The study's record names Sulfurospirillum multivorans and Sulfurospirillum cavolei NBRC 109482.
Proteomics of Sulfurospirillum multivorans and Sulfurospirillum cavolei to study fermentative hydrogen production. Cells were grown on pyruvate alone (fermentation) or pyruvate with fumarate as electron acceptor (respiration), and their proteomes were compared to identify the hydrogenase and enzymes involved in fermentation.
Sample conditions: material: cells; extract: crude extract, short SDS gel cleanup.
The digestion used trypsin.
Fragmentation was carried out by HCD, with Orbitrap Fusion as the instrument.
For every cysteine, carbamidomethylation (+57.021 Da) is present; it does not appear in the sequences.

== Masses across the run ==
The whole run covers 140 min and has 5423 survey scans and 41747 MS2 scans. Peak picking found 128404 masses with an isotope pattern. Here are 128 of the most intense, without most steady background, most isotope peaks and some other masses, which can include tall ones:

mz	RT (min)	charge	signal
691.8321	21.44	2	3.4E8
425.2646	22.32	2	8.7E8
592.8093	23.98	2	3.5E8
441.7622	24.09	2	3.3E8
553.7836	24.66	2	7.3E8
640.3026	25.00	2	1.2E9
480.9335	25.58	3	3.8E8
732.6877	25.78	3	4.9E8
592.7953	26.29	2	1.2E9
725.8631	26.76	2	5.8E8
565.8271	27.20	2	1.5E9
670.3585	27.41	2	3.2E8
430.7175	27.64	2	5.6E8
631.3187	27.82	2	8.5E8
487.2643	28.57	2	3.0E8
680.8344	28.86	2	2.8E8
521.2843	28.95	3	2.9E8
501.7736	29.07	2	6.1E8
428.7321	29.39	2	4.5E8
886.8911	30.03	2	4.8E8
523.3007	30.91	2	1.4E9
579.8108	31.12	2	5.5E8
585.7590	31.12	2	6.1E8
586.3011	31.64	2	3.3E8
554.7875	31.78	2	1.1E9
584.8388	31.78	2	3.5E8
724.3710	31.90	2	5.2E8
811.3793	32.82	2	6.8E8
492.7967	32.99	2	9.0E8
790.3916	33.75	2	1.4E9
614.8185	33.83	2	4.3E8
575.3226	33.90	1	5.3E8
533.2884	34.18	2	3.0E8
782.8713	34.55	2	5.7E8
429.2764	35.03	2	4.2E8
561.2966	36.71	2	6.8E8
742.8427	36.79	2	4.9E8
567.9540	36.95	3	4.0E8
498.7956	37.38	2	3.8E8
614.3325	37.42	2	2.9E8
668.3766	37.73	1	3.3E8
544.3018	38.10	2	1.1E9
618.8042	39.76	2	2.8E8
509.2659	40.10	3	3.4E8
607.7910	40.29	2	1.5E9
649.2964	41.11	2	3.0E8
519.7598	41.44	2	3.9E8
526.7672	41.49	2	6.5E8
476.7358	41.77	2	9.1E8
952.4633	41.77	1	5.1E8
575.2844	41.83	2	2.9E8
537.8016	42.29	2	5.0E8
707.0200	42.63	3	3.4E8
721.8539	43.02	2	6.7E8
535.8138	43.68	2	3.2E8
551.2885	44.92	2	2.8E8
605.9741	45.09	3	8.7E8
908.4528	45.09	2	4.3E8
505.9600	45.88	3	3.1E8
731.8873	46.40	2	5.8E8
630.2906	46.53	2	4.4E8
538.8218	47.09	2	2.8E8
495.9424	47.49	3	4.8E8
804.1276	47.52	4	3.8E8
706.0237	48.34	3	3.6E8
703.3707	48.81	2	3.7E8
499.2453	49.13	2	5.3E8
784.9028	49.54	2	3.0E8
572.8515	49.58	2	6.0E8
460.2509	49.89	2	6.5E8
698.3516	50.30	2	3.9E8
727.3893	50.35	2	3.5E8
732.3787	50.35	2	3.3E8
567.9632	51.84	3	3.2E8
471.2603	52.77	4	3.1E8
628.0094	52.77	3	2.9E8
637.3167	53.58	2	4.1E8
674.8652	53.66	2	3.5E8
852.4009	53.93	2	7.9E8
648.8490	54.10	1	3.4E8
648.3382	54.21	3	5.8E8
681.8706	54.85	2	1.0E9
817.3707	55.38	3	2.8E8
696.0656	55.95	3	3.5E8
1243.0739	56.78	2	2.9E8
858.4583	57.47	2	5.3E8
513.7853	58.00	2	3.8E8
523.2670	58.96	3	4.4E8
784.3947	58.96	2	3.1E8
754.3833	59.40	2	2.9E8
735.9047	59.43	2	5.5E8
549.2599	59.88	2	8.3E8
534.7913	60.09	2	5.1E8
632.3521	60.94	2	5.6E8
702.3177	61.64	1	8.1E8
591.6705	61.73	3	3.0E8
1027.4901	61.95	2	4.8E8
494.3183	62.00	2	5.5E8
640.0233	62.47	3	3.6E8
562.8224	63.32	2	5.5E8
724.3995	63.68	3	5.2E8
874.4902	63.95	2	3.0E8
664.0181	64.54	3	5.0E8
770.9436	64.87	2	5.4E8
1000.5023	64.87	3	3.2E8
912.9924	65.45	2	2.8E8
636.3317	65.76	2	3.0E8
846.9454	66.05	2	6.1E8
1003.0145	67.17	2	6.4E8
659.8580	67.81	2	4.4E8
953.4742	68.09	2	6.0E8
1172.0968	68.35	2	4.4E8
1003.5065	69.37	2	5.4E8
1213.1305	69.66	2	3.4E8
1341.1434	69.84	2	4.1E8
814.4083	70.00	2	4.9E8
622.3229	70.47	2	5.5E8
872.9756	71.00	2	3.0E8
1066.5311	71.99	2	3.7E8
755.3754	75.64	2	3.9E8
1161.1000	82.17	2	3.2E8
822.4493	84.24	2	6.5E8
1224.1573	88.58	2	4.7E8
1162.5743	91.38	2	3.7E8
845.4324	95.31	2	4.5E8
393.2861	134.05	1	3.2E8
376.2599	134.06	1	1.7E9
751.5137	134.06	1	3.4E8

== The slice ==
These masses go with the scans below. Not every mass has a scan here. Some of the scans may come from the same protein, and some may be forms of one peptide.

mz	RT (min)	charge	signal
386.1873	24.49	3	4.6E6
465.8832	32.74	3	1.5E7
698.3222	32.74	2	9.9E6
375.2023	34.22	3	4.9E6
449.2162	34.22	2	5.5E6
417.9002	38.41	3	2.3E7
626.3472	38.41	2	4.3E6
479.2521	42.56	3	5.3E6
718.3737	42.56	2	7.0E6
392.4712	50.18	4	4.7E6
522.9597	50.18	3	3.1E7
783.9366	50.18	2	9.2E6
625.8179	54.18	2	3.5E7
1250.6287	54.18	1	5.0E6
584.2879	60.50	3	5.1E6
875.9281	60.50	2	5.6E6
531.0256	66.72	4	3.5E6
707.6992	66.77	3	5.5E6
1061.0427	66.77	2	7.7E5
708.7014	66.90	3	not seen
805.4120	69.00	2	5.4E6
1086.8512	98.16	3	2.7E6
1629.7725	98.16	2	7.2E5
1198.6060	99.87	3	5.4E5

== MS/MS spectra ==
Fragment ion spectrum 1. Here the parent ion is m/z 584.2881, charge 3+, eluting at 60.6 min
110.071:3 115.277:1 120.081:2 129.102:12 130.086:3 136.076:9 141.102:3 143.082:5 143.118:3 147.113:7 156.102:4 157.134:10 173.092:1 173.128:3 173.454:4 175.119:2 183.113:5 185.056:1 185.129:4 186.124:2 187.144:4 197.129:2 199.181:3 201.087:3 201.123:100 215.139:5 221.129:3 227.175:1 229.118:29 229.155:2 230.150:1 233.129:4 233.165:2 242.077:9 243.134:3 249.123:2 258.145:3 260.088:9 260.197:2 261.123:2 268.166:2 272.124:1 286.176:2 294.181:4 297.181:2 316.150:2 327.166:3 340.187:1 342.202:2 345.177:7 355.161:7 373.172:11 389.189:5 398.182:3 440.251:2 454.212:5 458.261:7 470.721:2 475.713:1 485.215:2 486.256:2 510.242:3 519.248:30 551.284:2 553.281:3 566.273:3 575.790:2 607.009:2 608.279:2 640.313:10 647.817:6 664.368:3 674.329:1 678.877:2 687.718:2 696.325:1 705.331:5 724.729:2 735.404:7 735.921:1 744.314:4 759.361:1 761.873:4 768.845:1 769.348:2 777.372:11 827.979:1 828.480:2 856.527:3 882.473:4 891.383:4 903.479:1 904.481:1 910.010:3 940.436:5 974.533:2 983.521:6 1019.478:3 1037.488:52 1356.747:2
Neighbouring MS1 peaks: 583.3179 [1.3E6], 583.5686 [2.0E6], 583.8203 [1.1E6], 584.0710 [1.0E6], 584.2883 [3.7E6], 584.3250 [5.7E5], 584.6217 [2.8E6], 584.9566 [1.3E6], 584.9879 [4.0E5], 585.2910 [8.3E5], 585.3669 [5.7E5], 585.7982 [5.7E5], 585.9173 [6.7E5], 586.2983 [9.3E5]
Ion assignments: 147.11 = y1 +K, 294.18 = y2 +F, 454.21 = y3 +C, 553.28 = y4 +V, 640.31 = y5 +S, 777.37 = y6 +H, 389.19 = y6^2+, 940.44 = y7 +Y, 470.72 = y7^2+, 1037.49 = y8 +P, 519.25 = y8^2+, 575.79 = y9^2+ +I, 647.82 = y11^2+ +SG, 705.33 = y12^2+ +D, 761.87 = y13^2+ +L, 229.12 = b2 +DI, 342.20 = b3 +L, 129.10 = y1-H2O, 130.09 = y1-NH3, 759.36 = y6-H2O, 1019.48 = y8-H2O, 510.24 = y8-H2O^2+, 696.33 = y12-H2O^2+, 201.12 = a2, 199.18 = internal-IL-CO, 227.18 = internal-IL, 233.13 = internal-PY-CO, 242.08 = internal-DSG-H2O, 258.15 = internal-SGI, 260.09 = internal-DSG, 261.12 = internal-PY, 268.17 = internal-GIP, 316.15 = internal-LDS, 373.17 = internal-LDSG, 398.18 = internal-PYH, 485.22 = internal-PYHS, 744.31 = internal-PYHSVC, 110.07 = immonium H, 120.08 = immonium F, 136.08 = immonium Y
Possible sequences:
#1 DILDSGIPYHSVCFK [near certain, 99%]
From: Oxaloacetate decarboxylase alpha chain (SMUL_0789, A0AA86E1R8)

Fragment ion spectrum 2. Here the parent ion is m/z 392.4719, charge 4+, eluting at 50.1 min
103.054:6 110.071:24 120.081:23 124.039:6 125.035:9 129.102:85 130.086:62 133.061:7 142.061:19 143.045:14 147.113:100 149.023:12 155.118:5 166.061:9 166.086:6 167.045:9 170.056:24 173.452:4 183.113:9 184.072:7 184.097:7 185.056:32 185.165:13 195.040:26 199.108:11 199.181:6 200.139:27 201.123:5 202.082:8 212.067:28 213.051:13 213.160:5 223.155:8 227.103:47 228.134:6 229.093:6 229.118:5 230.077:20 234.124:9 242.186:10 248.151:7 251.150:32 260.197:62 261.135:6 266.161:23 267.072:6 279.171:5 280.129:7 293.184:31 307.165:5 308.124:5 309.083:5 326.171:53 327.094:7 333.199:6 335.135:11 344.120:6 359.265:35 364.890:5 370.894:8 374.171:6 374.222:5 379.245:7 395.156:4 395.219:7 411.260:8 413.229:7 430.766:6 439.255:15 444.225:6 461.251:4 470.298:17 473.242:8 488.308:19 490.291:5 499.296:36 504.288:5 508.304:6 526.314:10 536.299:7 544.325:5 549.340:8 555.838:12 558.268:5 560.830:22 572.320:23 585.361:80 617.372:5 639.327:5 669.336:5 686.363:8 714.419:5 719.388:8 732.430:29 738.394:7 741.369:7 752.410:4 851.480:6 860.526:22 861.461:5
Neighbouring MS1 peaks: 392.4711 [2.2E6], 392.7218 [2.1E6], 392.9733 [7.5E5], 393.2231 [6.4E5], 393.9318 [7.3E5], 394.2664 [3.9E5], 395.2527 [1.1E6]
Ion assignments: 147.11 = y1 +K, 260.20 = y2 +I, 359.27 = y3 +V, 488.31 = y4 +E, 585.36 = y5 +P, 293.18 = y5^2+, 732.43 = y6 +F, 860.53 = y7 +K, 430.77 = y7^2+, 499.30 = y8^2+ +H, 333.20 = y8^3+, 555.84 = y9^2+ +L, 370.89 = y9^3+, 230.08 = b2 +DN, 344.12 = b3 +N, 129.10 = y1-H2O, 130.09 = y1-NH3, 242.19 = y2-H2O, 470.30 = y4-H2O, 714.42 = y6-H2O, 490.29 = y8-H2O^2+, 212.07 = b2-H2O, 213.05 = b2-NH3, 327.09 = b3-NH3, 202.08 = a2, 185.17 = internal-VI-CO, 199.11 = internal-PE-CO, 200.14 = internal-NI-CO, 201.12 = internal-EV-CO, 213.16 = internal-VI, 223.16 = internal-LH-CO, 227.10 = internal-PE, 228.13 = internal-NI, 229.09 = internal-NN, 229.12 = internal-EV, 251.15 = internal-LH, 266.16 = internal-HK, 326.17 = internal-PEV, 374.17 = internal-FPE, 379.25 = internal-LHK, 413.23 = internal-HKF, 439.26 = internal-PEVI, 473.24 = internal-FPEV, 526.31 = internal-LHKF, 110.07 = immonium H, 120.08 = immonium F
Possible sequences:
#1 DNNILHKFPEVIK [near certain, 99%]
From: Oxaloacetate decarboxylase alpha chain (SMUL_0789, A0AA86E1R8)

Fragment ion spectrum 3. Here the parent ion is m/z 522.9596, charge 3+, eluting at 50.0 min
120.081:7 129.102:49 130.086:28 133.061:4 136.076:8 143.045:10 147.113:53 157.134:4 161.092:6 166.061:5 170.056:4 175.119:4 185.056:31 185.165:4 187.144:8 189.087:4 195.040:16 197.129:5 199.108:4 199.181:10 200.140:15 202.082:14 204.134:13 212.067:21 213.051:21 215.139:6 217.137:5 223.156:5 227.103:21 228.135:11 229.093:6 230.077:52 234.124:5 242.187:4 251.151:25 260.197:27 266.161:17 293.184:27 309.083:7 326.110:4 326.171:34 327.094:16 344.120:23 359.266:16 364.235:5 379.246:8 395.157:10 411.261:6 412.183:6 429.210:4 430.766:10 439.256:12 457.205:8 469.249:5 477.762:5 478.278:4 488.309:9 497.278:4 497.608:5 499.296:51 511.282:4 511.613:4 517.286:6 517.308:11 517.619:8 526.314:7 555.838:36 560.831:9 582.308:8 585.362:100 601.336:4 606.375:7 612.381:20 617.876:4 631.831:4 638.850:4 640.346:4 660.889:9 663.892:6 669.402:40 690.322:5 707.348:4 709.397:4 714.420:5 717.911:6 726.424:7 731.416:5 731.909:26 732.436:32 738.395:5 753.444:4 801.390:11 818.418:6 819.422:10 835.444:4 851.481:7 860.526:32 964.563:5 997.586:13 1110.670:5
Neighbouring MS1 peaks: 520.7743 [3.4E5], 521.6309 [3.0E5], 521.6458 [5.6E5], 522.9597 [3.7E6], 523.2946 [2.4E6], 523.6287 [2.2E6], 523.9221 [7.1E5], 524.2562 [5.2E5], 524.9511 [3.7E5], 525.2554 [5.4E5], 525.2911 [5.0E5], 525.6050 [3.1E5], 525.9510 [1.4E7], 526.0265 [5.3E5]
Same neutral mass as scan 2, in a different charge state and at about the same time. Recurring here: that scan's y4, y5, y5^2+, y6, y7, y7^2+, y8^2+ and y9^2+.
Ion assignments: 147.11 = y1 +K, 260.20 = y2 +I, 359.27 = y3 +V, 488.31 = y4 +E, 585.36 = y5 +P, 293.18 = y5^2+, 732.44 = y6 +F, 860.53 = y7 +K, 430.77 = y7^2+, 997.59 = y8 +H, 499.30 = y8^2+, 1110.67 = y9 +L, 555.84 = y9^2+, 612.38 = y10^2+ +I, 669.40 = y11^2+ +N, 726.42 = y12^2+ +N, 230.08 = b2 +DN, 344.12 = b3 +N, 457.21 = b4 +I, 707.35 = b6 +LH, 835.44 = b7 +K, 129.10 = y1-H2O, 130.09 = y1-NH3, 242.19 = y2-H2O, 714.42 = y6-H2O, 660.89 = y11-NH3^2+, 717.91 = y12-NH3^2+, 212.07 = b2-H2O, 213.05 = b2-NH3, 326.11 = b3-H2O, 327.09 = b3-NH3, 690.32 = b6-NH3, 818.42 = b7-NH3, 202.08 = a2, 429.21 = a4, 517.29 = prec-NH3^3+, 199.11 = internal-PE-CO, 200.14 = internal-NI-CO, 223.16 = internal-LH-CO, 227.10 = internal-PE, 228.14 = internal-NI, 229.09 = internal-NN, 251.15 = internal-LH, 266.16 = internal-HK, 326.17 = internal-PEV, 364.24 = internal-ILH, 379.25 = internal-LHK, 439.26 = internal-PEVI, 478.28 = internal-NILH, 526.31 = internal-LHKF, 120.08 = immonium F, 517.62 = prec-NH3^3+ M+1
Possible sequences:
#1 DNNILHKFPEVIK [near certain, 99%]
From: Oxaloacetate decarboxylase alpha chain (SMUL_0789, A0AA86E1R8)

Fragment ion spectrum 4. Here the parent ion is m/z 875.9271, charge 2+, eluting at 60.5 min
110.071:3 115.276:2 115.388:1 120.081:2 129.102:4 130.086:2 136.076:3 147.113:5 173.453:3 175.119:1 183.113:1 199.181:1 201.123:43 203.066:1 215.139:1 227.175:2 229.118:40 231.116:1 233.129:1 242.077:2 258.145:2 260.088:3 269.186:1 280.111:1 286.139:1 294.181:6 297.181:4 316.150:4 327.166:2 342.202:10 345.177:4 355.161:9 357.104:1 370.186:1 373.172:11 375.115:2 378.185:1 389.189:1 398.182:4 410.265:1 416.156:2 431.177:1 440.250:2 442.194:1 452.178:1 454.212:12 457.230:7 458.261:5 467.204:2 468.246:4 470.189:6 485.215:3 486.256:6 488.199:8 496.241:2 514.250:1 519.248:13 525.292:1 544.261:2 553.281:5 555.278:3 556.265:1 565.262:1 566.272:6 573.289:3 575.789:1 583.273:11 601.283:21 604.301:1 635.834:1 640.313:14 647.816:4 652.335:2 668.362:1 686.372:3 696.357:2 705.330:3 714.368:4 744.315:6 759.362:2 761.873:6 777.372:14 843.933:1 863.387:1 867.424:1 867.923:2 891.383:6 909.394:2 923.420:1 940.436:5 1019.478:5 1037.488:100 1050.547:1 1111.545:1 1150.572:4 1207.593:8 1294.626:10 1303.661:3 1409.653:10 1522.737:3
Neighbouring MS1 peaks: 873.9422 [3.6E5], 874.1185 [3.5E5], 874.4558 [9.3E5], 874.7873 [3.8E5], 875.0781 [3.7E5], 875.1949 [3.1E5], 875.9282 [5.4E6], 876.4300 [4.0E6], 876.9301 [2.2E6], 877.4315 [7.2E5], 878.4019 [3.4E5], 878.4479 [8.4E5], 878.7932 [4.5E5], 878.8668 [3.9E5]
Same neutral mass as scan 1, in a different charge state and at about the same time. Shared peaks include that scan's y6, y7, y8, y8^2+, y9^2+, y11^2+, y12^2+ and y13^2+.
Ion assignments: 147.11 = y1 +K, 294.18 = y2 +F, 454.21 = y3 +C, 553.28 = y4 +V, 640.31 = y5 +S, 777.37 = y6 +H, 940.44 = y7 +Y, 1037.49 = y8 +P, 519.25 = y8^2+, 1150.57 = y9 +I, 575.79 = y9^2+, 1207.59 = y10 +G, 604.30 = y10^2+, 1294.63 = y11 +S, 647.82 = y11^2+, 1409.65 = y12 +D, 705.33 = y12^2+, 1522.74 = y13 +L, 761.87 = y13^2+, 229.12 = b2 +DI, 342.20 = b3 +L, 457.23 = b4 +D, 544.26 = b5 +S, 601.28 = b6 +G, 714.37 = b7 +I, 1111.55 = b10 +PYH, 129.10 = y1-H2O, 130.09 = y1-NH3, 759.36 = y6-H2O, 1019.48 = y8-H2O, 583.27 = b6-H2O, 696.36 = b7-H2O, 201.12 = a2, 573.29 = a6, 686.37 = a7, 199.18 = internal-IL-CO, 203.07 = internal-DS, 227.18 = internal-IL, 242.08 = internal-DSG-H2O, 258.15 = internal-SGI, 260.09 = internal-DSG, 316.15 = internal-LDS, 373.17 = internal-LDSG, 398.18 = internal-PYH, 485.22 = internal-PYHS, 744.32 = internal-PYHSVC, 110.07 = immonium H, 120.08 = immonium F, 136.08 = immonium Y
Possible sequences:
#1 DILDSGIPYHSVCFK [near certain, 99%]
From: Oxaloacetate decarboxylase alpha chain (SMUL_0789, A0AA86E1R8)

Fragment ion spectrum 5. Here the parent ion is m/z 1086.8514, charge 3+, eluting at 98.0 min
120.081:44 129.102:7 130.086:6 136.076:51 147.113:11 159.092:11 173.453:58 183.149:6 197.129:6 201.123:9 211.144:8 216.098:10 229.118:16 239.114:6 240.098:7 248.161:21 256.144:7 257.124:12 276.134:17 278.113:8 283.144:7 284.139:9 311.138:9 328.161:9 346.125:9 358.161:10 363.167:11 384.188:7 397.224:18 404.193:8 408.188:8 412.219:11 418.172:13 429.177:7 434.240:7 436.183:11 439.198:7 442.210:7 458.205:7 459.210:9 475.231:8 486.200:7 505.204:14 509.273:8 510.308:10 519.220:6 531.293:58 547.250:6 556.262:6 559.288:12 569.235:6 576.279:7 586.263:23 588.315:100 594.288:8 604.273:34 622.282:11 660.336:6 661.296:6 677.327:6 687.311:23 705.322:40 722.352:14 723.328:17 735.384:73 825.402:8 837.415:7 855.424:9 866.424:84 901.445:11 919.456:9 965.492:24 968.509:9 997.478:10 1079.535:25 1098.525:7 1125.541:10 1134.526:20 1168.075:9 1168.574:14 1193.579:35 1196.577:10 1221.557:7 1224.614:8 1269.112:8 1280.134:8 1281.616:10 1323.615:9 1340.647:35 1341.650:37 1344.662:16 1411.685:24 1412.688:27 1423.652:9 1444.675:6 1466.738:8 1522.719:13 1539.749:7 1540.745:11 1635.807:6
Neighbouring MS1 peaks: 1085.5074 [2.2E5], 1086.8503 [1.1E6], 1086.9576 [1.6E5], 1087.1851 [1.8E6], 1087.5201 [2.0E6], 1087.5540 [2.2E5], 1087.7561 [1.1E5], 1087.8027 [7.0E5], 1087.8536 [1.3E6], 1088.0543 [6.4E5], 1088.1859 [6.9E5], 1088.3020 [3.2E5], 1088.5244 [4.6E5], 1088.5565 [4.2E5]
Ion assignments: 147.11 = y1 +K, 248.16 = y2 +T, 434.24 = y3 +W, 531.29 = y4 +P, 588.32 = y5 +G, 735.38 = y6 +F, 866.42 = y7 +M, 965.49 = y8 +V, 1079.54 = y9 +N, 1193.58 = y10 +N, 1340.65 = y11 +F, 1411.69 = y12 +A, 1539.75 = y13 +Q, 278.11 = b3 +GGY, 436.18 = b5 +GT, 622.28 = b7 +SV, 723.33 = b8 +T, 919.46 = b10 +PV, 1281.62 = b13 +SQF, 1444.68 = b14 +Y, 129.10 = y1-H2O, 130.09 = y1-NH3, 1323.62 = y11-NH3, 1522.72 = y13-NH3, 825.40 = y14-H2O^2+, 418.17 = b5-H2O, 505.20 = b6-H2O, 604.27 = b7-H2O, 705.32 = b8-H2O, 901.45 = b10-H2O, 408.19 = a5, 594.29 = a7, 197.13 = internal-PV, 201.12 = internal-VT, 216.10 = internal-SQ, 256.14 = internal-PW-CO, 257.12 = internal-QQ, 276.13 = internal-QF, 283.14 = internal-FY-CO, 284.14 = internal-PW, 311.14 = internal-FY, 328.16 = internal-QQA, 363.17 = internal-SQF, 404.19 = internal-FQQ, 412.22 = internal-PVSQ, 439.20 = internal-QFY, 442.21 = internal-GPWT, 458.21 = internal-FYF, 475.23 = internal-FQQA, 559.29 = internal-PVSQF, 586.26 = internal-QFYF, 722.35 = internal-PVSQFY, 120.08 = immonium F, 136.08 = immonium Y, 159.09 = immonium W, 1341.65 = y11 M+1, 1412.69 = y12 M+1, 1540.75 = y13 M+1
Possible sequences:
#1 GGYGTSVTPVSQFYFQQAFNNVMFGPWTK [near certain, 99%]
From: Oxaloacetate decarboxylase alpha chain (SMUL_0789, A0AA86E1R8)

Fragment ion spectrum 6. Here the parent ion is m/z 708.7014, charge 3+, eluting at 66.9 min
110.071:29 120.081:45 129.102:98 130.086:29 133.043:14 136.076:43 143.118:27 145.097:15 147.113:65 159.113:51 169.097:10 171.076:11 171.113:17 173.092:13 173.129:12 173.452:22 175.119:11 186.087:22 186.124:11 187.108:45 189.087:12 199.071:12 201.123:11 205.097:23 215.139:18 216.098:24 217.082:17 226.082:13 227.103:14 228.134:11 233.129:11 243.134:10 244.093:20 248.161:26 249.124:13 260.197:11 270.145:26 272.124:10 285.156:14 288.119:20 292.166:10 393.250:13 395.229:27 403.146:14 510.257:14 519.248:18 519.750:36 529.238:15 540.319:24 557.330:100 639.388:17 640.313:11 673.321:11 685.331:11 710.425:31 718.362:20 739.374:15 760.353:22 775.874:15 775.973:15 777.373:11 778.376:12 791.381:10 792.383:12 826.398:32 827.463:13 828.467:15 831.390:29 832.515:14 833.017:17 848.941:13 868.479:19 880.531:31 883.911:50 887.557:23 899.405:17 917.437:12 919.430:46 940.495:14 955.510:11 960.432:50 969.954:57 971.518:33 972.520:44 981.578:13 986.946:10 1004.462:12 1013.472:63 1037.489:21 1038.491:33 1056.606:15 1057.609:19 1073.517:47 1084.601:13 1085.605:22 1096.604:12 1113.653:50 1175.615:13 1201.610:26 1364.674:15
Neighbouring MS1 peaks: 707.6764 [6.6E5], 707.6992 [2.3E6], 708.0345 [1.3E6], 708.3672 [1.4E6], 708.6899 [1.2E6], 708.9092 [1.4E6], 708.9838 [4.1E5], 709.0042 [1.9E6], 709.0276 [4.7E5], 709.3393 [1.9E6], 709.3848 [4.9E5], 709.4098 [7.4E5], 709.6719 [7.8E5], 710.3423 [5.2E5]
Ion assignments: 147.11 = y1 +K, 640.31 = y5, 777.37 = y6 +H, 1037.49 = y8 +PY, 519.25 = y8^2+, 215.14 = b2 +TL, 186.12 = b3^2+ +R, 827.46 = b7, 971.52 = b9 +SG, 1084.60 = b10 +I, 129.10 = y1-H2O, 130.09 = y1-NH3, 760.35 = y6-NH3, 1056.61 = a10, 110.07 = immonium H, 120.08 = immonium F, 133.04 = immonium C(cam), 136.08 = immonium Y, 519.75 = y8^2+ M+1, 778.38 = y6 M+1, 828.47 = b7 M+1, 972.52 = b9 M+1, 1038.49 = y8 M+1, 1057.61 = a10 M+1, 1085.61 = b10 M+1
Possible sequences:
#1 TLRDILDSGIPYHSVCFK picked at isotope +3 [very likely, 85%]
From: Oxaloacetate decarboxylase alpha chain (SMUL_0789, A0AA86E1R8)

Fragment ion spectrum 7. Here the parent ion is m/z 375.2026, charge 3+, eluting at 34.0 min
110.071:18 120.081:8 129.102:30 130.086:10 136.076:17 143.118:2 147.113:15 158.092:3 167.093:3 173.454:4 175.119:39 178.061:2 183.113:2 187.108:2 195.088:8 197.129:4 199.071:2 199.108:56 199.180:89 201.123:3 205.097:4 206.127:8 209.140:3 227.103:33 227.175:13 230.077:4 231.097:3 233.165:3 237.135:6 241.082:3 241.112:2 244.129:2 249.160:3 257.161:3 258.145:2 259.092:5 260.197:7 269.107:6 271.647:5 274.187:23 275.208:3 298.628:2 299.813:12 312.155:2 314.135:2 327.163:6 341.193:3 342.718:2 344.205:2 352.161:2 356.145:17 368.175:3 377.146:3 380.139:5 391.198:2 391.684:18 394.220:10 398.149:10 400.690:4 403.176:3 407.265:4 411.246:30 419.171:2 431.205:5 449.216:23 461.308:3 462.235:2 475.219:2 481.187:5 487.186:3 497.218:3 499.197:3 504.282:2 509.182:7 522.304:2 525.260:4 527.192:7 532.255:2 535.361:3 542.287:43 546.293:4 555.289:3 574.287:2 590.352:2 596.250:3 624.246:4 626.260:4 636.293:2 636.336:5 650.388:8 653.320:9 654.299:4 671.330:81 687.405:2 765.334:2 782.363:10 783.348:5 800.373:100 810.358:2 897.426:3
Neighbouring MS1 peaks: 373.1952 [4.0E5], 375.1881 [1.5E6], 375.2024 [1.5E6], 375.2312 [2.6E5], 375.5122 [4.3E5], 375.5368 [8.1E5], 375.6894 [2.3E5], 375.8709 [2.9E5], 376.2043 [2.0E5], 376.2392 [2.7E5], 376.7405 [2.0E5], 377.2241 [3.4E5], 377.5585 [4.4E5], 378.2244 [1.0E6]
Ion assignments: 175.12 = y1 +R, 274.19 = y2 +V, 411.25 = y3 +H, 206.13 = y3^2+, 542.29 = y4 +M, 271.65 = y4^2+, 671.33 = y5 +E, 800.37 = y6 +E, 400.69 = y6^2+, 897.43 = y7 +P, 449.22 = y7^2+, 299.81 = y7^3+, 227.18 = b2 +LL, 158.09 = y1-NH3, 257.16 = y2-NH3, 394.22 = y3-NH3, 525.26 = y4-NH3, 653.32 = y5-H2O, 654.30 = y5-NH3, 327.16 = y5-H2O^2+, 782.36 = y6-H2O, 783.35 = y6-NH3, 391.68 = y6-H2O^2+, 199.18 = a2, 199.11 = internal-PE-CO, 209.14 = internal-HV-CO, 227.10 = internal-PE, 231.10 = internal-EE-CO, 237.14 = internal-HV, 241.08 = internal-EE-H2O, 241.11 = internal-MH-CO, 259.09 = internal-EE, 269.11 = internal-MH, 356.15 = internal-PEE, 368.18 = internal-MHV, 380.14 = internal-EMH-H2O, 398.15 = internal-EMH, 487.19 = internal-PEEM, 497.22 = internal-EMHV, 527.19 = internal-EEMH, 624.25 = internal-PEEMH, 110.07 = immonium H
Possible sequences:
#1 LLPEEMHVR [near certain, 99%]
From: Oxaloacetate decarboxylase alpha chain (SMUL_0789, A0AA86E1R8)

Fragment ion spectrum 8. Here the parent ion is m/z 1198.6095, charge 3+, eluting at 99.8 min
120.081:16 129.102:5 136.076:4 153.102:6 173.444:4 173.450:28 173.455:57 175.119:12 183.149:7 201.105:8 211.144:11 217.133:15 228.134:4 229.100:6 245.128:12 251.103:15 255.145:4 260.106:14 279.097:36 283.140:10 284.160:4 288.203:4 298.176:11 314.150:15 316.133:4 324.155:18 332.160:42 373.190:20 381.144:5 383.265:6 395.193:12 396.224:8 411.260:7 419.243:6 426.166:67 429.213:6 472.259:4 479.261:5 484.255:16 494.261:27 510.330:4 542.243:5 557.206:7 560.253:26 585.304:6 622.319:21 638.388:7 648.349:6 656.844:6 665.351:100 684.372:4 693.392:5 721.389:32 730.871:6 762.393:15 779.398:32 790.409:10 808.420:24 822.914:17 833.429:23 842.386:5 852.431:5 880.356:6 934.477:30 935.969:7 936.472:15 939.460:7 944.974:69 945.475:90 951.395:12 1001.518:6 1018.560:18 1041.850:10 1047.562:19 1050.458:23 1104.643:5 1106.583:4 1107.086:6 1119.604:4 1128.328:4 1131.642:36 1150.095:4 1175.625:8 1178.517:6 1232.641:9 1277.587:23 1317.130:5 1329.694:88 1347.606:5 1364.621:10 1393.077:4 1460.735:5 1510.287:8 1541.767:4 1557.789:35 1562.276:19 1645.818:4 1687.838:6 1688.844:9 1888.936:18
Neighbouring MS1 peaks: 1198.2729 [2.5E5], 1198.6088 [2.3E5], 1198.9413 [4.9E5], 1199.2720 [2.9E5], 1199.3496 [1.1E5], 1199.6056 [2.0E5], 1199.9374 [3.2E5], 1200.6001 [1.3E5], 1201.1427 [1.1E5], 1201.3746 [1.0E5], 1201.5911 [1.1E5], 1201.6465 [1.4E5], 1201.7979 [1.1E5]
Ion assignments: 175.12 = y1 +R, 288.20 = y2 +L, 419.24 = y3 +M, 648.35 = y5 +TQ, 762.39 = y6 +N, 833.43 = y7 +A, 934.48 = y8 +T, 1047.56 = y9 +L, 1175.63 = y11 +GA, 1232.64 = y12 +G, 1329.69 = y13 +P, 665.35 = y13^2+, 1460.74 = y14 +M, 730.87 = y14^2+, 1557.79 = y15 +P, 779.40 = y15^2+, 822.91 = y16^2+ +S, 1888.94 = y18 +PF, 944.97 = y18^2+, 1001.52 = y19^2+ +I, 279.10 = b2 +DY, 426.17 = b3 +F, 557.21 = b4 +M, 880.36 = b7 +PPE, 951.40 = b8 +A, 1050.46 = b9 +V, 1178.52 = b10 +Q, 1277.59 = b11 +V, 1364.62 = b12 +S, 373.19 = y6-NH3^2+, 935.97 = y18-H2O^2+, 251.10 = a2, 183.15 = internal-IP-CO, 201.11 = internal-MP-CO, 211.14 = internal-IP, 217.13 = internal-PF-CO, 228.13 = internal-VQ, 229.10 = internal-MP, 245.13 = internal-PF, 260.11 = internal-QM, 283.14 = internal-PGGA, 314.15 = internal-PFS-H2O, 316.13 = internal-SPM, 324.16 = internal-PPE, 332.16 = internal-PFS, 395.19 = internal-PPEA, 396.22 = internal-PGGAL, 429.21 = internal-PFSP, 494.26 = internal-PPEAV, 560.25 = internal-PFSPM, 622.32 = internal-PPEAVQ, 120.08 = immonium F, 136.08 = immonium Y, 936.47 = y18-H2O^2+ M+1, 945.48 = y18^2+ M+1
Possible sequences:
#1 DYFMPPEAVQVSP(+15.99)LIPFSPMPGGALTANTQMLR picked at isotope +2 [very likely, 90%]
From: Oxaloacetate decarboxylase alpha chain (SMUL_0789, A0AA86E1R8)

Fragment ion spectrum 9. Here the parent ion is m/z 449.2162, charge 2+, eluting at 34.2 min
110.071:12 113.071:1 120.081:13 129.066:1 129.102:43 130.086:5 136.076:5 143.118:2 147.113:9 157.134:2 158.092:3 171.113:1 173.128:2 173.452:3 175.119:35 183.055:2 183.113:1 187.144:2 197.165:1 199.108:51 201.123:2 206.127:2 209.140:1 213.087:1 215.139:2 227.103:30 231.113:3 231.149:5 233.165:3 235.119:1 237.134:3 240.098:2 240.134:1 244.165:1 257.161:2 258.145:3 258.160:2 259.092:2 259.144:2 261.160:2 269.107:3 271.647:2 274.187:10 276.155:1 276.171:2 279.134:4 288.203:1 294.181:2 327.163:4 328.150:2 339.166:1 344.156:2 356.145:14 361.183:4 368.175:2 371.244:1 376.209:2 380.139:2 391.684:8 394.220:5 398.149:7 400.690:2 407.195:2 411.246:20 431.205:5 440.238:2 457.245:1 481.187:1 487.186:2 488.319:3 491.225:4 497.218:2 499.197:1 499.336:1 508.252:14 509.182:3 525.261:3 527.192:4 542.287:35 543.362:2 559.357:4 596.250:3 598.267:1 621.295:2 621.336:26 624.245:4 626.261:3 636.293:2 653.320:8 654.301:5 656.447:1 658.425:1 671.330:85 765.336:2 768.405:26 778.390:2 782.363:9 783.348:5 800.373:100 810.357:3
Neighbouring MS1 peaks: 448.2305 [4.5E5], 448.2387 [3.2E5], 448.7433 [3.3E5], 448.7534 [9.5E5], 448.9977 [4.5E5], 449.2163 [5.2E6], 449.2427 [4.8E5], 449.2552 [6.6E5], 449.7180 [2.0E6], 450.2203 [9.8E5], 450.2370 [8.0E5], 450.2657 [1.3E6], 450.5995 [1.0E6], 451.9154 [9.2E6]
Compared with scan 7, the neutral mass is about 226.17 Da lighter. The two peak together, so the shorter may have broken off the longer in the ion source. Recurring here: scan 7's y1, y2, y3, y4, y4^2+, y5, y6 and y6^2+.
Ion assignments: 175.12 = y1 +R, 274.19 = y2 +V, 411.25 = y3 +H, 542.29 = y4 +M, 271.65 = y4^2+, 671.33 = y5 +E, 800.37 = y6 +E, 400.69 = y6^2+, 227.10 = b2 +PE, 356.15 = b3 +E, 487.19 = b4 +M, 624.25 = b5 +H, 158.09 = y1-NH3, 257.16 = y2-NH3, 394.22 = y3-NH3, 525.26 = y4-NH3, 653.32 = y5-H2O, 654.30 = y5-NH3, 327.16 = y5-H2O^2+, 782.36 = y6-H2O, 783.35 = y6-NH3, 391.68 = y6-H2O^2+, 199.11 = a2, 328.15 = a3, 596.25 = a5, 209.14 = internal-HV-CO, 237.13 = internal-HV, 259.09 = internal-EE, 269.11 = internal-MH, 368.18 = internal-MHV, 380.14 = internal-EMH-H2O, 398.15 = internal-EMH, 497.22 = internal-EMHV, 527.19 = internal-EEMH, 110.07 = immonium H
Possible sequences:
#1 PEEMHVR [near certain, 99%]
From: Oxaloacetate decarboxylase alpha chain (SMUL_0789, A0AA86E1R8)

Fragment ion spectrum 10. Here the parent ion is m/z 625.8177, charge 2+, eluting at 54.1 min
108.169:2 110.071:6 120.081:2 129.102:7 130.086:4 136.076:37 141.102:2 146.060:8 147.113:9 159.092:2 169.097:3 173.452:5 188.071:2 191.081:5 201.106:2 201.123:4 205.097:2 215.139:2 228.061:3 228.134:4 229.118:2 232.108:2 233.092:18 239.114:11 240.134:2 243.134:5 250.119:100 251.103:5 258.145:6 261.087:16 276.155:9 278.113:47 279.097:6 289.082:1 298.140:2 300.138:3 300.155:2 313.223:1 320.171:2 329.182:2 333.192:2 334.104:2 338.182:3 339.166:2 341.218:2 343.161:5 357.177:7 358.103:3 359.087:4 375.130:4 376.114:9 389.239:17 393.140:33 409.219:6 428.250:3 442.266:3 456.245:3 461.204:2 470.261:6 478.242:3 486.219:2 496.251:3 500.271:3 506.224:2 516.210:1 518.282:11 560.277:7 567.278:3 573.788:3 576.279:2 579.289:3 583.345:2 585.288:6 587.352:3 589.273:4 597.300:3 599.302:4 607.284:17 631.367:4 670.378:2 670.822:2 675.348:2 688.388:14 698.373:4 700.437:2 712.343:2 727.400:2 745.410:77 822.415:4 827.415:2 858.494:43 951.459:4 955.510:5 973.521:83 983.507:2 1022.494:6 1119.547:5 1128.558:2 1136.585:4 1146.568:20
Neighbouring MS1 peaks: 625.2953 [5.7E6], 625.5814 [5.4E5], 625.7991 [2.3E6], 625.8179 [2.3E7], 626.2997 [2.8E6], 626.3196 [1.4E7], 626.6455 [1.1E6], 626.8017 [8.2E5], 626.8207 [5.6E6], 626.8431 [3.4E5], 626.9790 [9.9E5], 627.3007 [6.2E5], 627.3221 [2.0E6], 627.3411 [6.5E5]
Ion assignments: 147.11 = y1 +K, 276.16 = y2 +E, 389.24 = y3 +L, 518.28 = y4 +E, 631.37 = y5 +L, 688.39 = y6 +G, 745.41 = y7 +G, 858.49 = y8 +L, 973.52 = y9 +D, 1136.59 = y10 +Y, 278.11 = b2 +NY, 393.14 = b3 +D, 506.22 = b4 +L, 129.10 = y1-H2O, 130.09 = y1-NH3, 258.15 = y2-H2O, 500.27 = y4-H2O, 670.38 = y6-H2O, 727.40 = y7-H2O, 955.51 = y9-H2O, 1119.55 = y10-NH3, 560.28 = y10-NH3^2+, 261.09 = b2-NH3, 375.13 = b3-H2O, 376.11 = b3-NH3, 250.12 = a2, 201.12 = internal-DL-CO, 215.14 = internal-LE-CO, 228.13 = internal-LGG, 229.12 = internal-DL, 243.13 = internal-LE, 251.10 = internal-YD-CO, 279.10 = internal-YD, 300.16 = internal-GLE, 341.22 = internal-LGGL, 343.16 = internal-DLGG, 357.18 = internal-GGLE, 136.08 = immonium Y
Possible sequences:
#1 NYDLGGLELEK [near certain, 99%]
From: Oxaloacetate decarboxylase alpha chain (SMUL_0789, A0AA86E1R8)

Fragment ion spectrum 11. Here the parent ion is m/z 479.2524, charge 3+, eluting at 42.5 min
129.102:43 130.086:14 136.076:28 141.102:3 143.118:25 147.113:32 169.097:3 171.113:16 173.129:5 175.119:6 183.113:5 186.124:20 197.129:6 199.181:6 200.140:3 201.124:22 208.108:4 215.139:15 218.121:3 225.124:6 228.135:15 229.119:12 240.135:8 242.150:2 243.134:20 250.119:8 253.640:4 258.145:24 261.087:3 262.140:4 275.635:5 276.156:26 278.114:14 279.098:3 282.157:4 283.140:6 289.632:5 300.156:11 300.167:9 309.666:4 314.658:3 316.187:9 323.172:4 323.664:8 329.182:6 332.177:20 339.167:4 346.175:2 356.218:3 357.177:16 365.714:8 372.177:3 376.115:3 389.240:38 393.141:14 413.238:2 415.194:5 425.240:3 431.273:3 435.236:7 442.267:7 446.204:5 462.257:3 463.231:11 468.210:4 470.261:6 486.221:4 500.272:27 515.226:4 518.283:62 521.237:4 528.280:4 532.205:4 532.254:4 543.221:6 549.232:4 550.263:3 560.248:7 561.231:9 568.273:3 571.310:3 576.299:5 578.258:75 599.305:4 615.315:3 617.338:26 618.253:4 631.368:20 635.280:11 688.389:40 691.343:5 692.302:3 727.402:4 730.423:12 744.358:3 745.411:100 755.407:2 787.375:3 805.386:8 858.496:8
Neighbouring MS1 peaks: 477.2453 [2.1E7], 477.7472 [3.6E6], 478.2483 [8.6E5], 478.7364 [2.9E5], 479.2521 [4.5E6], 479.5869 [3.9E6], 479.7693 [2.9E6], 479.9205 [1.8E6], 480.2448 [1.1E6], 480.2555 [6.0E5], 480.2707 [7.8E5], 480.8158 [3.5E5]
Relative to scan 10, this peptide measures about 185.11 Da heavier. Recurring here: that scan's y1, y2, y3, y4, y5, y6, y7 and y8. Shifted by that mass: that scan's b2 to 463.23 (b4 here), b3 to 578.26 (b5 here), b4 to 691.34 (b6 here).
Ion assignments: 147.11 = y1 +K, 276.16 = y2 +E, 389.24 = y3 +L, 518.28 = y4 +E, 631.37 = y5 +L, 316.19 = y5^2+, 688.39 = y6 +G, 745.41 = y7 +G, 858.50 = y8 +L, 186.12 = b2 +GK, 300.17 = b3 +N, 463.23 = b4 +Y, 578.26 = b5 +D, 289.63 = b5^2+, 691.34 = b6 +L, 346.18 = b6^2+, 805.39 = b8 +GG, 129.10 = y1-H2O, 130.09 = y1-NH3, 258.15 = y2-H2O, 500.27 = y4-H2O, 727.40 = y7-H2O, 169.10 = b2-NH3, 282.16 = b3-H2O, 283.14 = b3-NH3, 446.20 = b4-NH3, 560.25 = b5-H2O, 561.23 = b5-NH3, 787.38 = b8-H2O, 435.24 = a4, 550.26 = a5, 143.12 = internal-LG-CO, 171.11 = internal-LG, 201.12 = internal-DL-CO, 215.14 = internal-LE-CO, 225.12 = internal-LE-H2O, 228.14 = internal-LGG, 229.12 = internal-DL, 243.13 = internal-LE, 250.12 = internal-NY-CO, 278.11 = internal-NY, 279.10 = internal-YD, 300.16 = internal-GLE, 356.22 = internal-LEL, 357.18 = internal-GGLE, 372.18 = internal-ELE, 393.14 = internal-NYD, 413.24 = internal-GLEL, 521.24 = internal-KNYD, 136.08 = immonium Y
Possible sequences:
#1 GKNYDLGGLELEK [near certain, 99%]
From: Oxaloacetate decarboxylase alpha chain (SMUL_0789, A0AA86E1R8)

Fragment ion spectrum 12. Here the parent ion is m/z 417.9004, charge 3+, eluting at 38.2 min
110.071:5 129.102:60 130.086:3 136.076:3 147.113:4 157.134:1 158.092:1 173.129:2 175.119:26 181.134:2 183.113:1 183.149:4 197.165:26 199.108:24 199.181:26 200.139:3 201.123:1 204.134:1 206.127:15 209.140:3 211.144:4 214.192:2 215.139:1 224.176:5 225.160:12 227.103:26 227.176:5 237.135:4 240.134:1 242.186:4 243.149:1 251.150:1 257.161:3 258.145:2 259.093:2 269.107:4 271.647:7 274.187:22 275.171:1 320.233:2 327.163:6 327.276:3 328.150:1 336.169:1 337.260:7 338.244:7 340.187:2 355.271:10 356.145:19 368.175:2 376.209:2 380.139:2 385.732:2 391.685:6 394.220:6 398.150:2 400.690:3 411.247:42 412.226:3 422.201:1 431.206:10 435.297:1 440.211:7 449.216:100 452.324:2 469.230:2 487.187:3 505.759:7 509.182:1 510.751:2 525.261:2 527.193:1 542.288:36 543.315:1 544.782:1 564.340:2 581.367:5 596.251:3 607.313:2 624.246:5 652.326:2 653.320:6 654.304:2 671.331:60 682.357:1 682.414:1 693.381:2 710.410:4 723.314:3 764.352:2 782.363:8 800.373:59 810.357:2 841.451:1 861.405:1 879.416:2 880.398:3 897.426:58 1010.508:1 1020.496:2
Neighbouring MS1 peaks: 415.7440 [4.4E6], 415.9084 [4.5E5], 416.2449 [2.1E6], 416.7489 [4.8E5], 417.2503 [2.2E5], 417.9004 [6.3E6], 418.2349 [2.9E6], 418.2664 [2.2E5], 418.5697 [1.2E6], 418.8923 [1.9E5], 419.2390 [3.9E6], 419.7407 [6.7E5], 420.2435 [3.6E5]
Relative to scan 7, the neutral mass is about 128.09 Da heavier. The peaks in common include that scan's y3^2+, y4, y4^2+, y5, y6, y6^2+, y7 and y7^2+. Moved by the same mass: that scan's b2 to 355.27 (b3 here).
Ion assignments: 175.12 = y1 +R, 274.19 = y2 +V, 411.25 = y3 +H, 206.13 = y3^2+, 542.29 = y4 +M, 271.65 = y4^2+, 671.33 = y5 +E, 336.17 = y5^2+, 800.37 = y6 +E, 400.69 = y6^2+, 897.43 = y7 +P, 449.22 = y7^2+, 1010.51 = y8 +L, 505.76 = y8^2+, 242.19 = b2 +KL, 355.27 = b3 +L, 452.32 = b4 +P, 581.37 = b5 +E, 710.41 = b6 +E, 841.45 = b7 +M, 158.09 = y1-NH3, 257.16 = y2-NH3, 394.22 = y3-NH3, 525.26 = y4-NH3, 653.32 = y5-H2O, 654.30 = y5-NH3, 327.16 = y5-H2O^2+, 782.36 = y6-H2O, 391.69 = y6-H2O^2+, 879.42 = y7-H2O, 880.40 = y7-NH3, 440.21 = y7-H2O^2+, 224.18 = b2-H2O, 225.16 = b2-NH3, 337.26 = b3-H2O, 338.24 = b3-NH3, 435.30 = b4-NH3, 564.34 = b5-NH3, 693.38 = b6-NH3, 214.19 = a2, 327.28 = a3, 682.41 = a6, 412.23 = prec-NH3^3+, 183.15 = internal-LP-CO, 199.11 = internal-PE-CO, 199.18 = internal-LL-CO, 209.14 = internal-HV-CO, 211.14 = internal-LP, 227.10 = internal-PE, 227.18 = internal-LL, 237.14 = internal-HV, 259.09 = internal-EE, 269.11 = internal-MH, 340.19 = internal-LPE, 356.15 = internal-PEE, 368.18 = internal-MHV, 380.14 = internal-EMH-H2O, 398.15 = internal-EMH, 469.23 = internal-LPEE, 487.19 = internal-PEEM, 527.19 = internal-EEMH, 624.25 = internal-PEEMH, 723.31 = internal-PEEMHV, 110.07 = immonium H
Possible sequences:
#1 KLLPEEMHVR [near certain, 99%]
From: Oxaloacetate decarboxylase alpha chain (SMUL_0789, A0AA86E1R8)

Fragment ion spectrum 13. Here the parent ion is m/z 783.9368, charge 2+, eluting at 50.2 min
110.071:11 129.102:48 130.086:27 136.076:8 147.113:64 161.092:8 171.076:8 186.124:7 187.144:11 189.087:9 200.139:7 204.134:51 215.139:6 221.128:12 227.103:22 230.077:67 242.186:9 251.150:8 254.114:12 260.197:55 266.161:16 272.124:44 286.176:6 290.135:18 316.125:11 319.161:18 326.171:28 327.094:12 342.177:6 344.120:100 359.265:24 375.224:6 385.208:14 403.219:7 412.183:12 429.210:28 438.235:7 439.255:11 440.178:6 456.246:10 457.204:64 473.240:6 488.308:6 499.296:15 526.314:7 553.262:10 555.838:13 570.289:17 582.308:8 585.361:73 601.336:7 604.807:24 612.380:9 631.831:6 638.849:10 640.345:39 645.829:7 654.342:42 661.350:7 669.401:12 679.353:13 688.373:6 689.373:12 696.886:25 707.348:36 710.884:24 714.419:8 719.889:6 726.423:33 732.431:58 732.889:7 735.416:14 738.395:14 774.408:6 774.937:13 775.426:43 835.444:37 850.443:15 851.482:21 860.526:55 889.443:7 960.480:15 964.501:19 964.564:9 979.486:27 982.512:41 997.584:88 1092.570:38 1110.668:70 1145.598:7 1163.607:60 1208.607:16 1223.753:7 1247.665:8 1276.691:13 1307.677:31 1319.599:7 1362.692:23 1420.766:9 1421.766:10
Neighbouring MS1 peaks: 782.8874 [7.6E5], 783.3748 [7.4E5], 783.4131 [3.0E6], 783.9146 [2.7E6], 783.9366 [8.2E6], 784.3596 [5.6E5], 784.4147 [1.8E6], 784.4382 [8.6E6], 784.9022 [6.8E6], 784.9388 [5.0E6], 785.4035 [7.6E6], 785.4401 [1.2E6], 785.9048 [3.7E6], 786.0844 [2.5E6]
The same neutral mass as scan 2, at another charge and at about the same time. Shared peaks include that scan's y2, y3, y4, y5, y6, y7, y8^2+ and y9^2+.
Ion assignments: 147.11 = y1 +K, 260.20 = y2 +I, 359.27 = y3 +V, 488.31 = y4 +E, 585.36 = y5 +P, 732.43 = y6 +F, 860.53 = y7 +K, 997.58 = y8 +H, 499.30 = y8^2+, 1110.67 = y9 +L, 555.84 = y9^2+, 1223.75 = y10 +I, 612.38 = y10^2+, 669.40 = y11^2+ +N, 726.42 = y12^2+ +N, 230.08 = b2 +DN, 344.12 = b3 +N, 457.20 = b4 +I, 570.29 = b5 +L, 707.35 = b6 +H, 835.44 = b7 +K, 982.51 = b8 +F, 1208.61 = b10 +PE, 604.81 = b10^2+, 1307.68 = b11 +V, 654.34 = b11^2+, 1420.77 = b12 +I, 710.88 = b12^2+, 129.10 = y1-H2O, 130.09 = y1-NH3, 242.19 = y2-H2O, 714.42 = y6-H2O, 327.09 = b3-NH3, 440.18 = b4-NH3, 553.26 = b5-NH3, 964.50 = b8-H2O, 645.83 = b11-NH3^2+, 316.13 = a3, 429.21 = a4, 679.35 = a6, 774.94 = prec-H2O^2+, 775.43 = prec-NH3^2+, 227.10 = internal-PE, 251.15 = internal-LH, 266.16 = internal-HK, 326.17 = internal-PEV, 342.18 = internal-NNI, 439.26 = internal-PEVI, 473.24 = internal-FPEV, 526.31 = internal-LHKF, 110.07 = immonium H, 1421.77 = b12 M+1
Possible sequences:
#1 DNNILHKFPEVIK [near certain, 99%]
From: Oxaloacetate decarboxylase alpha chain (SMUL_0789, A0AA86E1R8)

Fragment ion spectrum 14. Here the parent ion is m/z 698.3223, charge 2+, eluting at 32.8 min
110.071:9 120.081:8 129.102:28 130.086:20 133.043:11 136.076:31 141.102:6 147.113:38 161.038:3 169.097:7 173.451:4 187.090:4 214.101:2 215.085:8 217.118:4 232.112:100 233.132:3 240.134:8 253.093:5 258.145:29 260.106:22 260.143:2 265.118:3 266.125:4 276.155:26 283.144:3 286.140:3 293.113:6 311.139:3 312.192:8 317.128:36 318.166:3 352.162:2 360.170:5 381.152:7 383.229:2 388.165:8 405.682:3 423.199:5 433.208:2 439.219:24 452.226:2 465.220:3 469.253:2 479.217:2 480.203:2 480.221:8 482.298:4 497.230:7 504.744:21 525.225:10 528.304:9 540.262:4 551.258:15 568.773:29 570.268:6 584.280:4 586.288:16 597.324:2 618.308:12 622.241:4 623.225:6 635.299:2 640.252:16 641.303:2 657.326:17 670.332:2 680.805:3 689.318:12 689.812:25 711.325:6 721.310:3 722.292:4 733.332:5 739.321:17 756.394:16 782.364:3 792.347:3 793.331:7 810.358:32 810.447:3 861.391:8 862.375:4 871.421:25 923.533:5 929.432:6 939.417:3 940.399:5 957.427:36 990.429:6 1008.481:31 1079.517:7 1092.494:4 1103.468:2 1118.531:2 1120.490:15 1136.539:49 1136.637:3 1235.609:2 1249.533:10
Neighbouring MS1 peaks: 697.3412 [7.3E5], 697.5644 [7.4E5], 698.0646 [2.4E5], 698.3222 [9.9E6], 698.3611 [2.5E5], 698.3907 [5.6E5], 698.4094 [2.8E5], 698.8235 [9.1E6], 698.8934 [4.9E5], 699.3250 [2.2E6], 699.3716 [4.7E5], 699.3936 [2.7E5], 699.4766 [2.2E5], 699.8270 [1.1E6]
Ion assignments: 147.11 = y1 +K, 276.16 = y2 +E, 439.22 = y3 +Y, 586.29 = y4 +F, 657.33 = y5 +A, 756.39 = y6 +V, 871.42 = y7 +D, 1008.48 = y8 +H, 504.74 = y8^2+, 1079.52 = y9 +A, 540.26 = y9^2+, 1136.54 = y10 +G, 568.77 = y10^2+, 1235.61 = y11 +V, 618.31 = y11^2+, 260.11 = b2 +CV, 317.13 = b3 +G, 388.17 = b4 +A, 525.23 = b5 +H, 640.25 = b6 +D, 739.32 = b7 +V, 810.36 = b8 +A, 405.68 = b8^2+, 957.43 = b9 +F, 479.22 = b9^2+, 1120.49 = b10 +Y, 1249.53 = b11 +E, 129.10 = y1-H2O, 130.09 = y1-NH3, 258.15 = y2-H2O, 1118.53 = y10-H2O, 622.24 = b6-H2O, 721.31 = b7-H2O, 792.35 = b8-H2O, 939.42 = b9-H2O, 133.04 = a1, 232.11 = a2, 360.17 = a4, 497.23 = a5, 711.33 = a7, 782.36 = a8, 929.43 = a9, 1092.49 = a10, 689.32 = prec-H2O^2+, 689.81 = prec-NH3^2+, 253.09 = internal-HD, 265.12 = internal-YE-CO, 266.13 = internal-GAH, 283.14 = internal-FY-CO, 286.14 = internal-DVA, 293.11 = internal-YE, 311.14 = internal-FY, 352.16 = internal-HDV, 381.15 = internal-GAHD, 423.20 = internal-AHDV, 433.21 = internal-DVAF, 110.07 = immonium H, 120.08 = immonium F, 136.08 = immonium Y
Possible sequences:
#1 CVGAHDVAFYEK [near certain, 99%]
From: Oxaloacetate decarboxylase alpha chain (SMUL_0789, A0AA86E1R8)

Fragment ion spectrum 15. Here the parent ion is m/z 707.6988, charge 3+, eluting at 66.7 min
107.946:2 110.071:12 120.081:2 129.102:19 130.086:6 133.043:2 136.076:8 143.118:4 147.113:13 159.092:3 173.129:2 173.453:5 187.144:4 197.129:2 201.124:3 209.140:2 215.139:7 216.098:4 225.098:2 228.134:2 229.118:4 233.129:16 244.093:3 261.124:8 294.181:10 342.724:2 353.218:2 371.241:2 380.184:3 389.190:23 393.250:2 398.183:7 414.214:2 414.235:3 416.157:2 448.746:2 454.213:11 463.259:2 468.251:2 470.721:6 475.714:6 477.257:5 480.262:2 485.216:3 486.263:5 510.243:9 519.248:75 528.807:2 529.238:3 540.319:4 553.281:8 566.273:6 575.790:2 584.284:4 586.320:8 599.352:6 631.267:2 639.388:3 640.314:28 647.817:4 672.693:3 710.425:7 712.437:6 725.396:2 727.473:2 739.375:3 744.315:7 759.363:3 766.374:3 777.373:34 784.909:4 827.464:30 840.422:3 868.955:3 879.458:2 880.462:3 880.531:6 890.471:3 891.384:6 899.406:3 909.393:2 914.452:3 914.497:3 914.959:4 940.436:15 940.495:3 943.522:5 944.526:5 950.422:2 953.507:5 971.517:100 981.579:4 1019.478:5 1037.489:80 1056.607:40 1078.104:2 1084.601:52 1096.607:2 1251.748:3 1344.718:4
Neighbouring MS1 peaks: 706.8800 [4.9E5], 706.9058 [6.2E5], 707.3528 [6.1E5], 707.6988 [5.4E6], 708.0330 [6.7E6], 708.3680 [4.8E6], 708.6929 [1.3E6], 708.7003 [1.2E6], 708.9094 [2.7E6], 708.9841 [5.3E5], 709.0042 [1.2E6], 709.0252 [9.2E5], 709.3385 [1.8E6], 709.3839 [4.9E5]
Against scan 1, the neutral mass is about 370.23 Da heavier. Shared peaks include that scan's y6, y6^2+, y7, y7^2+, y8, y8^2+, y9^2+ and y11^2+. Moved by the same mass: that scan's b2 to 599.35 (b5 here), b3 to 712.44 (b6 here).
Ion assignments: 147.11 = y1 +K, 294.18 = y2 +F, 454.21 = y3 +C, 553.28 = y4 +V, 640.31 = y5 +S, 777.37 = y6 +H, 389.19 = y6^2+, 940.44 = y7 +Y, 470.72 = y7^2+, 1037.49 = y8 +P, 519.25 = y8^2+, 575.79 = y9^2+ +I, 647.82 = y11^2+ +SG, 584.28 = y15^3+, 215.14 = b2 +TL, 371.24 = b3 +R, 486.26 = b4 +D, 599.35 = b5 +I, 712.44 = b6 +L, 827.46 = b7 +D, 414.24 = b7^2+, 914.50 = b8 +S, 971.52 = b9 +G, 1084.60 = b10 +I, 1344.72 = b12 +PY, 784.91 = b14^2+ +HS, 914.45 = b16^2+ +VC, 129.10 = y1-H2O, 130.09 = y1-NH3, 759.36 = y6-H2O, 380.18 = y6-H2O^2+, 1019.48 = y8-H2O, 510.24 = y8-H2O^2+, 197.13 = b2-H2O, 448.75 = b8-H2O^2+, 953.51 = b9-H2O, 477.26 = b9-H2O^2+, 187.14 = a2, 943.52 = a9, 1056.61 = a10, 201.12 = internal-DI-CO, 225.10 = internal-HS, 229.12 = internal-DI, 233.13 = internal-PY-CO, 261.12 = internal-PY, 398.18 = internal-PYH, 485.22 = internal-PYHS, 744.32 = internal-PYHSVC, 110.07 = immonium H, 120.08 = immonium F, 133.04 = immonium C(cam), 136.08 = immonium Y, 914.96 = b16^2+ M+1, 944.53 = a9 M+1
Possible sequences:
#1 TLRDILDSGIPYHSVCFK [near certain, 99%]
From: Oxaloacetate decarboxylase alpha chain (SMUL_0789, A0AA86E1R8)

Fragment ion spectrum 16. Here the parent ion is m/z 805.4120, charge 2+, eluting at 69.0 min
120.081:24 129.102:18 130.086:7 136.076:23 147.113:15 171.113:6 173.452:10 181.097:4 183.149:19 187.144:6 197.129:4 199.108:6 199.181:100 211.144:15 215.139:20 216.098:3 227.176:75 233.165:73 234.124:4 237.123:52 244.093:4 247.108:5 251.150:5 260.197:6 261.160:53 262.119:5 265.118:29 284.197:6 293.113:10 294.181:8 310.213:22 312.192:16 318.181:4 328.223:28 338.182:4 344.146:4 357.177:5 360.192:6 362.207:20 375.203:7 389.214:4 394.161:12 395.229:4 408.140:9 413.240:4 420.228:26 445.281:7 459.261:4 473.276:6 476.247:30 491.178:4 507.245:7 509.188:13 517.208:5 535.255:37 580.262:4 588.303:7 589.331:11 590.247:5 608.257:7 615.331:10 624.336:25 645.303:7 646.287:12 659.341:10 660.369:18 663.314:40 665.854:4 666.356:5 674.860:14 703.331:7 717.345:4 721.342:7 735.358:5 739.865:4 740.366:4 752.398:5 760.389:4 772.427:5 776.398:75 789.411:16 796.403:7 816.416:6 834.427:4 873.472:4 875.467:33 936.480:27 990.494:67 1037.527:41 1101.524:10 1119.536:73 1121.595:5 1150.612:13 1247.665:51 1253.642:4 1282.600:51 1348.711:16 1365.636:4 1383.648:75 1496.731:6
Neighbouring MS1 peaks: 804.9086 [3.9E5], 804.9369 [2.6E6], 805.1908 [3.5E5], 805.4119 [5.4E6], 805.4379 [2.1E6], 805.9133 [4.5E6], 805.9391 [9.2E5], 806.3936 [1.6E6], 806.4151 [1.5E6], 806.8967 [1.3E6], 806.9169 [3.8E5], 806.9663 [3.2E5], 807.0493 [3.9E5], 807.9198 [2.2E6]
Ion assignments: 147.11 = y1 +K, 260.20 = y2 +L, 420.23 = y3 +C, 535.26 = y4 +D, 663.31 = y5 +Q, 776.40 = y6 +L, 875.47 = y7 +V, 990.49 = y8 +D, 1119.54 = y9 +E, 1282.60 = y10 +Y, 1383.65 = y11 +T, 1496.73 = y12 +L, 227.18 = b2 +IL, 328.22 = b3 +T, 735.36 = b6 +YED, 834.43 = b7 +V, 129.10 = y1-H2O, 130.09 = y1-NH3, 645.30 = y5-H2O, 646.29 = y5-NH3, 1101.52 = y9-H2O, 1365.64 = y11-H2O, 739.87 = y12-H2O^2+, 310.21 = b3-H2O, 473.28 = b4-H2O, 717.35 = b6-H2O, 816.42 = b7-H2O, 199.18 = a2, 796.40 = prec-H2O^2+, 187.14 = internal-LT-CO, 197.13 = internal-LT-H2O, 215.14 = internal-LT, 216.10 = internal-QD-CO, 237.12 = internal-TY-CO, 244.09 = internal-QD, 247.11 = internal-TY-H2O, 265.12 = internal-TY, 293.11 = internal-YE, 344.15 = internal-EDV, 357.18 = internal-LQD, 394.16 = internal-TYE, 408.14 = internal-YED, 507.25 = internal-LTYE, 509.19 = internal-TYED, 517.21 = internal-LQDC, 136.08 = immonium Y, 740.37 = y12-H2O^2+ M+1
Possible sequences:
#1 ILTYEDVLQDCLK [near certain, 99%]
From: Oxaloacetate decarboxylase alpha chain (SMUL_0789, A0AA86E1R8)
Likely also present: FITPLTFEAISQNK [z=2] - 261.16 = b2, 362.21 = b3, 389.21 = y3, 459.26 = b4, 476.25 = y4, 589.33 = y5, 660.37 = y6, 789.41 = y7, 936.48 = y8, 1037.53 = y9, 1150.61 = y10, 1247.67 = y11, 1348.71 = b12

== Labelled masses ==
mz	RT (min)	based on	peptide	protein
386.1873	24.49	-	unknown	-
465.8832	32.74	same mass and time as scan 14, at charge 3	CVGAHDVAFYEK	Oxaloacetate decarboxylase alpha chain (A0AA86E1R8)
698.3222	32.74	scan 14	CVGAHDVAFYEK	Oxaloacetate decarboxylase alpha chain (A0AA86E1R8)
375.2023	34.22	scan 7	LLPEEMHVR	Oxaloacetate decarboxylase alpha chain (A0AA86E1R8)
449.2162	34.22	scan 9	PEEMHVR	Oxaloacetate decarboxylase alpha chain (A0AA86E1R8)
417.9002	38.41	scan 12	KLLPEEMHVR	Oxaloacetate decarboxylase alpha chain (A0AA86E1R8)
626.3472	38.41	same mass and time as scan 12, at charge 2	KLLPEEMHVR	Oxaloacetate decarboxylase alpha chain (A0AA86E1R8)
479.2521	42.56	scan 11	GKNYDLGGLELEK	Oxaloacetate decarboxylase alpha chain (A0AA86E1R8)
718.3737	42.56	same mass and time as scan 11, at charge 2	GKNYDLGGLELEK	Oxaloacetate decarboxylase alpha chain (A0AA86E1R8)
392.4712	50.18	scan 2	DNNILHKFPEVIK	Oxaloacetate decarboxylase alpha chain (A0AA86E1R8)
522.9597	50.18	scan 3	DNNILHKFPEVIK	Oxaloacetate decarboxylase alpha chain (A0AA86E1R8)
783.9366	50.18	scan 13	DNNILHKFPEVIK	Oxaloacetate decarboxylase alpha chain (A0AA86E1R8)
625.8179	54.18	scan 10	NYDLGGLELEK	Oxaloacetate decarboxylase alpha chain (A0AA86E1R8)
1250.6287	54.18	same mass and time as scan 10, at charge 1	NYDLGGLELEK	Oxaloacetate decarboxylase alpha chain (A0AA86E1R8)
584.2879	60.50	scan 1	DILDSGIPYHSVCFK	Oxaloacetate decarboxylase alpha chain (A0AA86E1R8)
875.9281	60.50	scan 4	DILDSGIPYHSVCFK	Oxaloacetate decarboxylase alpha chain (A0AA86E1R8)
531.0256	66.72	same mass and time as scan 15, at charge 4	TLRDILDSGIPYHSVCFK	Oxaloacetate decarboxylase alpha chain (A0AA86E1R8)
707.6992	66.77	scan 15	TLRDILDSGIPYHSVCFK	Oxaloacetate decarboxylase alpha chain (A0AA86E1R8)
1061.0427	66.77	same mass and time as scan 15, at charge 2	TLRDILDSGIPYHSVCFK	Oxaloacetate decarboxylase alpha chain (A0AA86E1R8)
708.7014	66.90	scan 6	TLRDILDSGIPYHSVCFK picked at isotope +3	Oxaloacetate decarboxylase alpha chain (A0AA86E1R8)
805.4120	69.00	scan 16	ILTYEDVLQDCLK	Oxaloacetate decarboxylase alpha chain (A0AA86E1R8)
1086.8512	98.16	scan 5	GGYGTSVTPVSQFYFQQAFNNVMFGPWTK	Oxaloacetate decarboxylase alpha chain (A0AA86E1R8)
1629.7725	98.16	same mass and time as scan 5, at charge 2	GGYGTSVTPVSQFYFQQAFNNVMFGPWTK	Oxaloacetate decarboxylase alpha chain (A0AA86E1R8)
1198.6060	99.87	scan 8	DYFMPPEAVQVSP(+15.99)LIPFSPMPGGALTANTQMLR picked at isotope +2	Oxaloacetate decarboxylase alpha chain (A0AA86E1R8)

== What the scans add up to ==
- Scans 1, 2, 3, 4, 5, 6, 7, 8, 9, 10, 11, 12, 13, 14, 15 and 16: 12 peptides of Oxaloacetate decarboxylase alpha chain (SMUL_0789, A0AA86E1R8). These scans cover residues 155-184, 204-213, 263-334 and 343-371 of its 604 residues.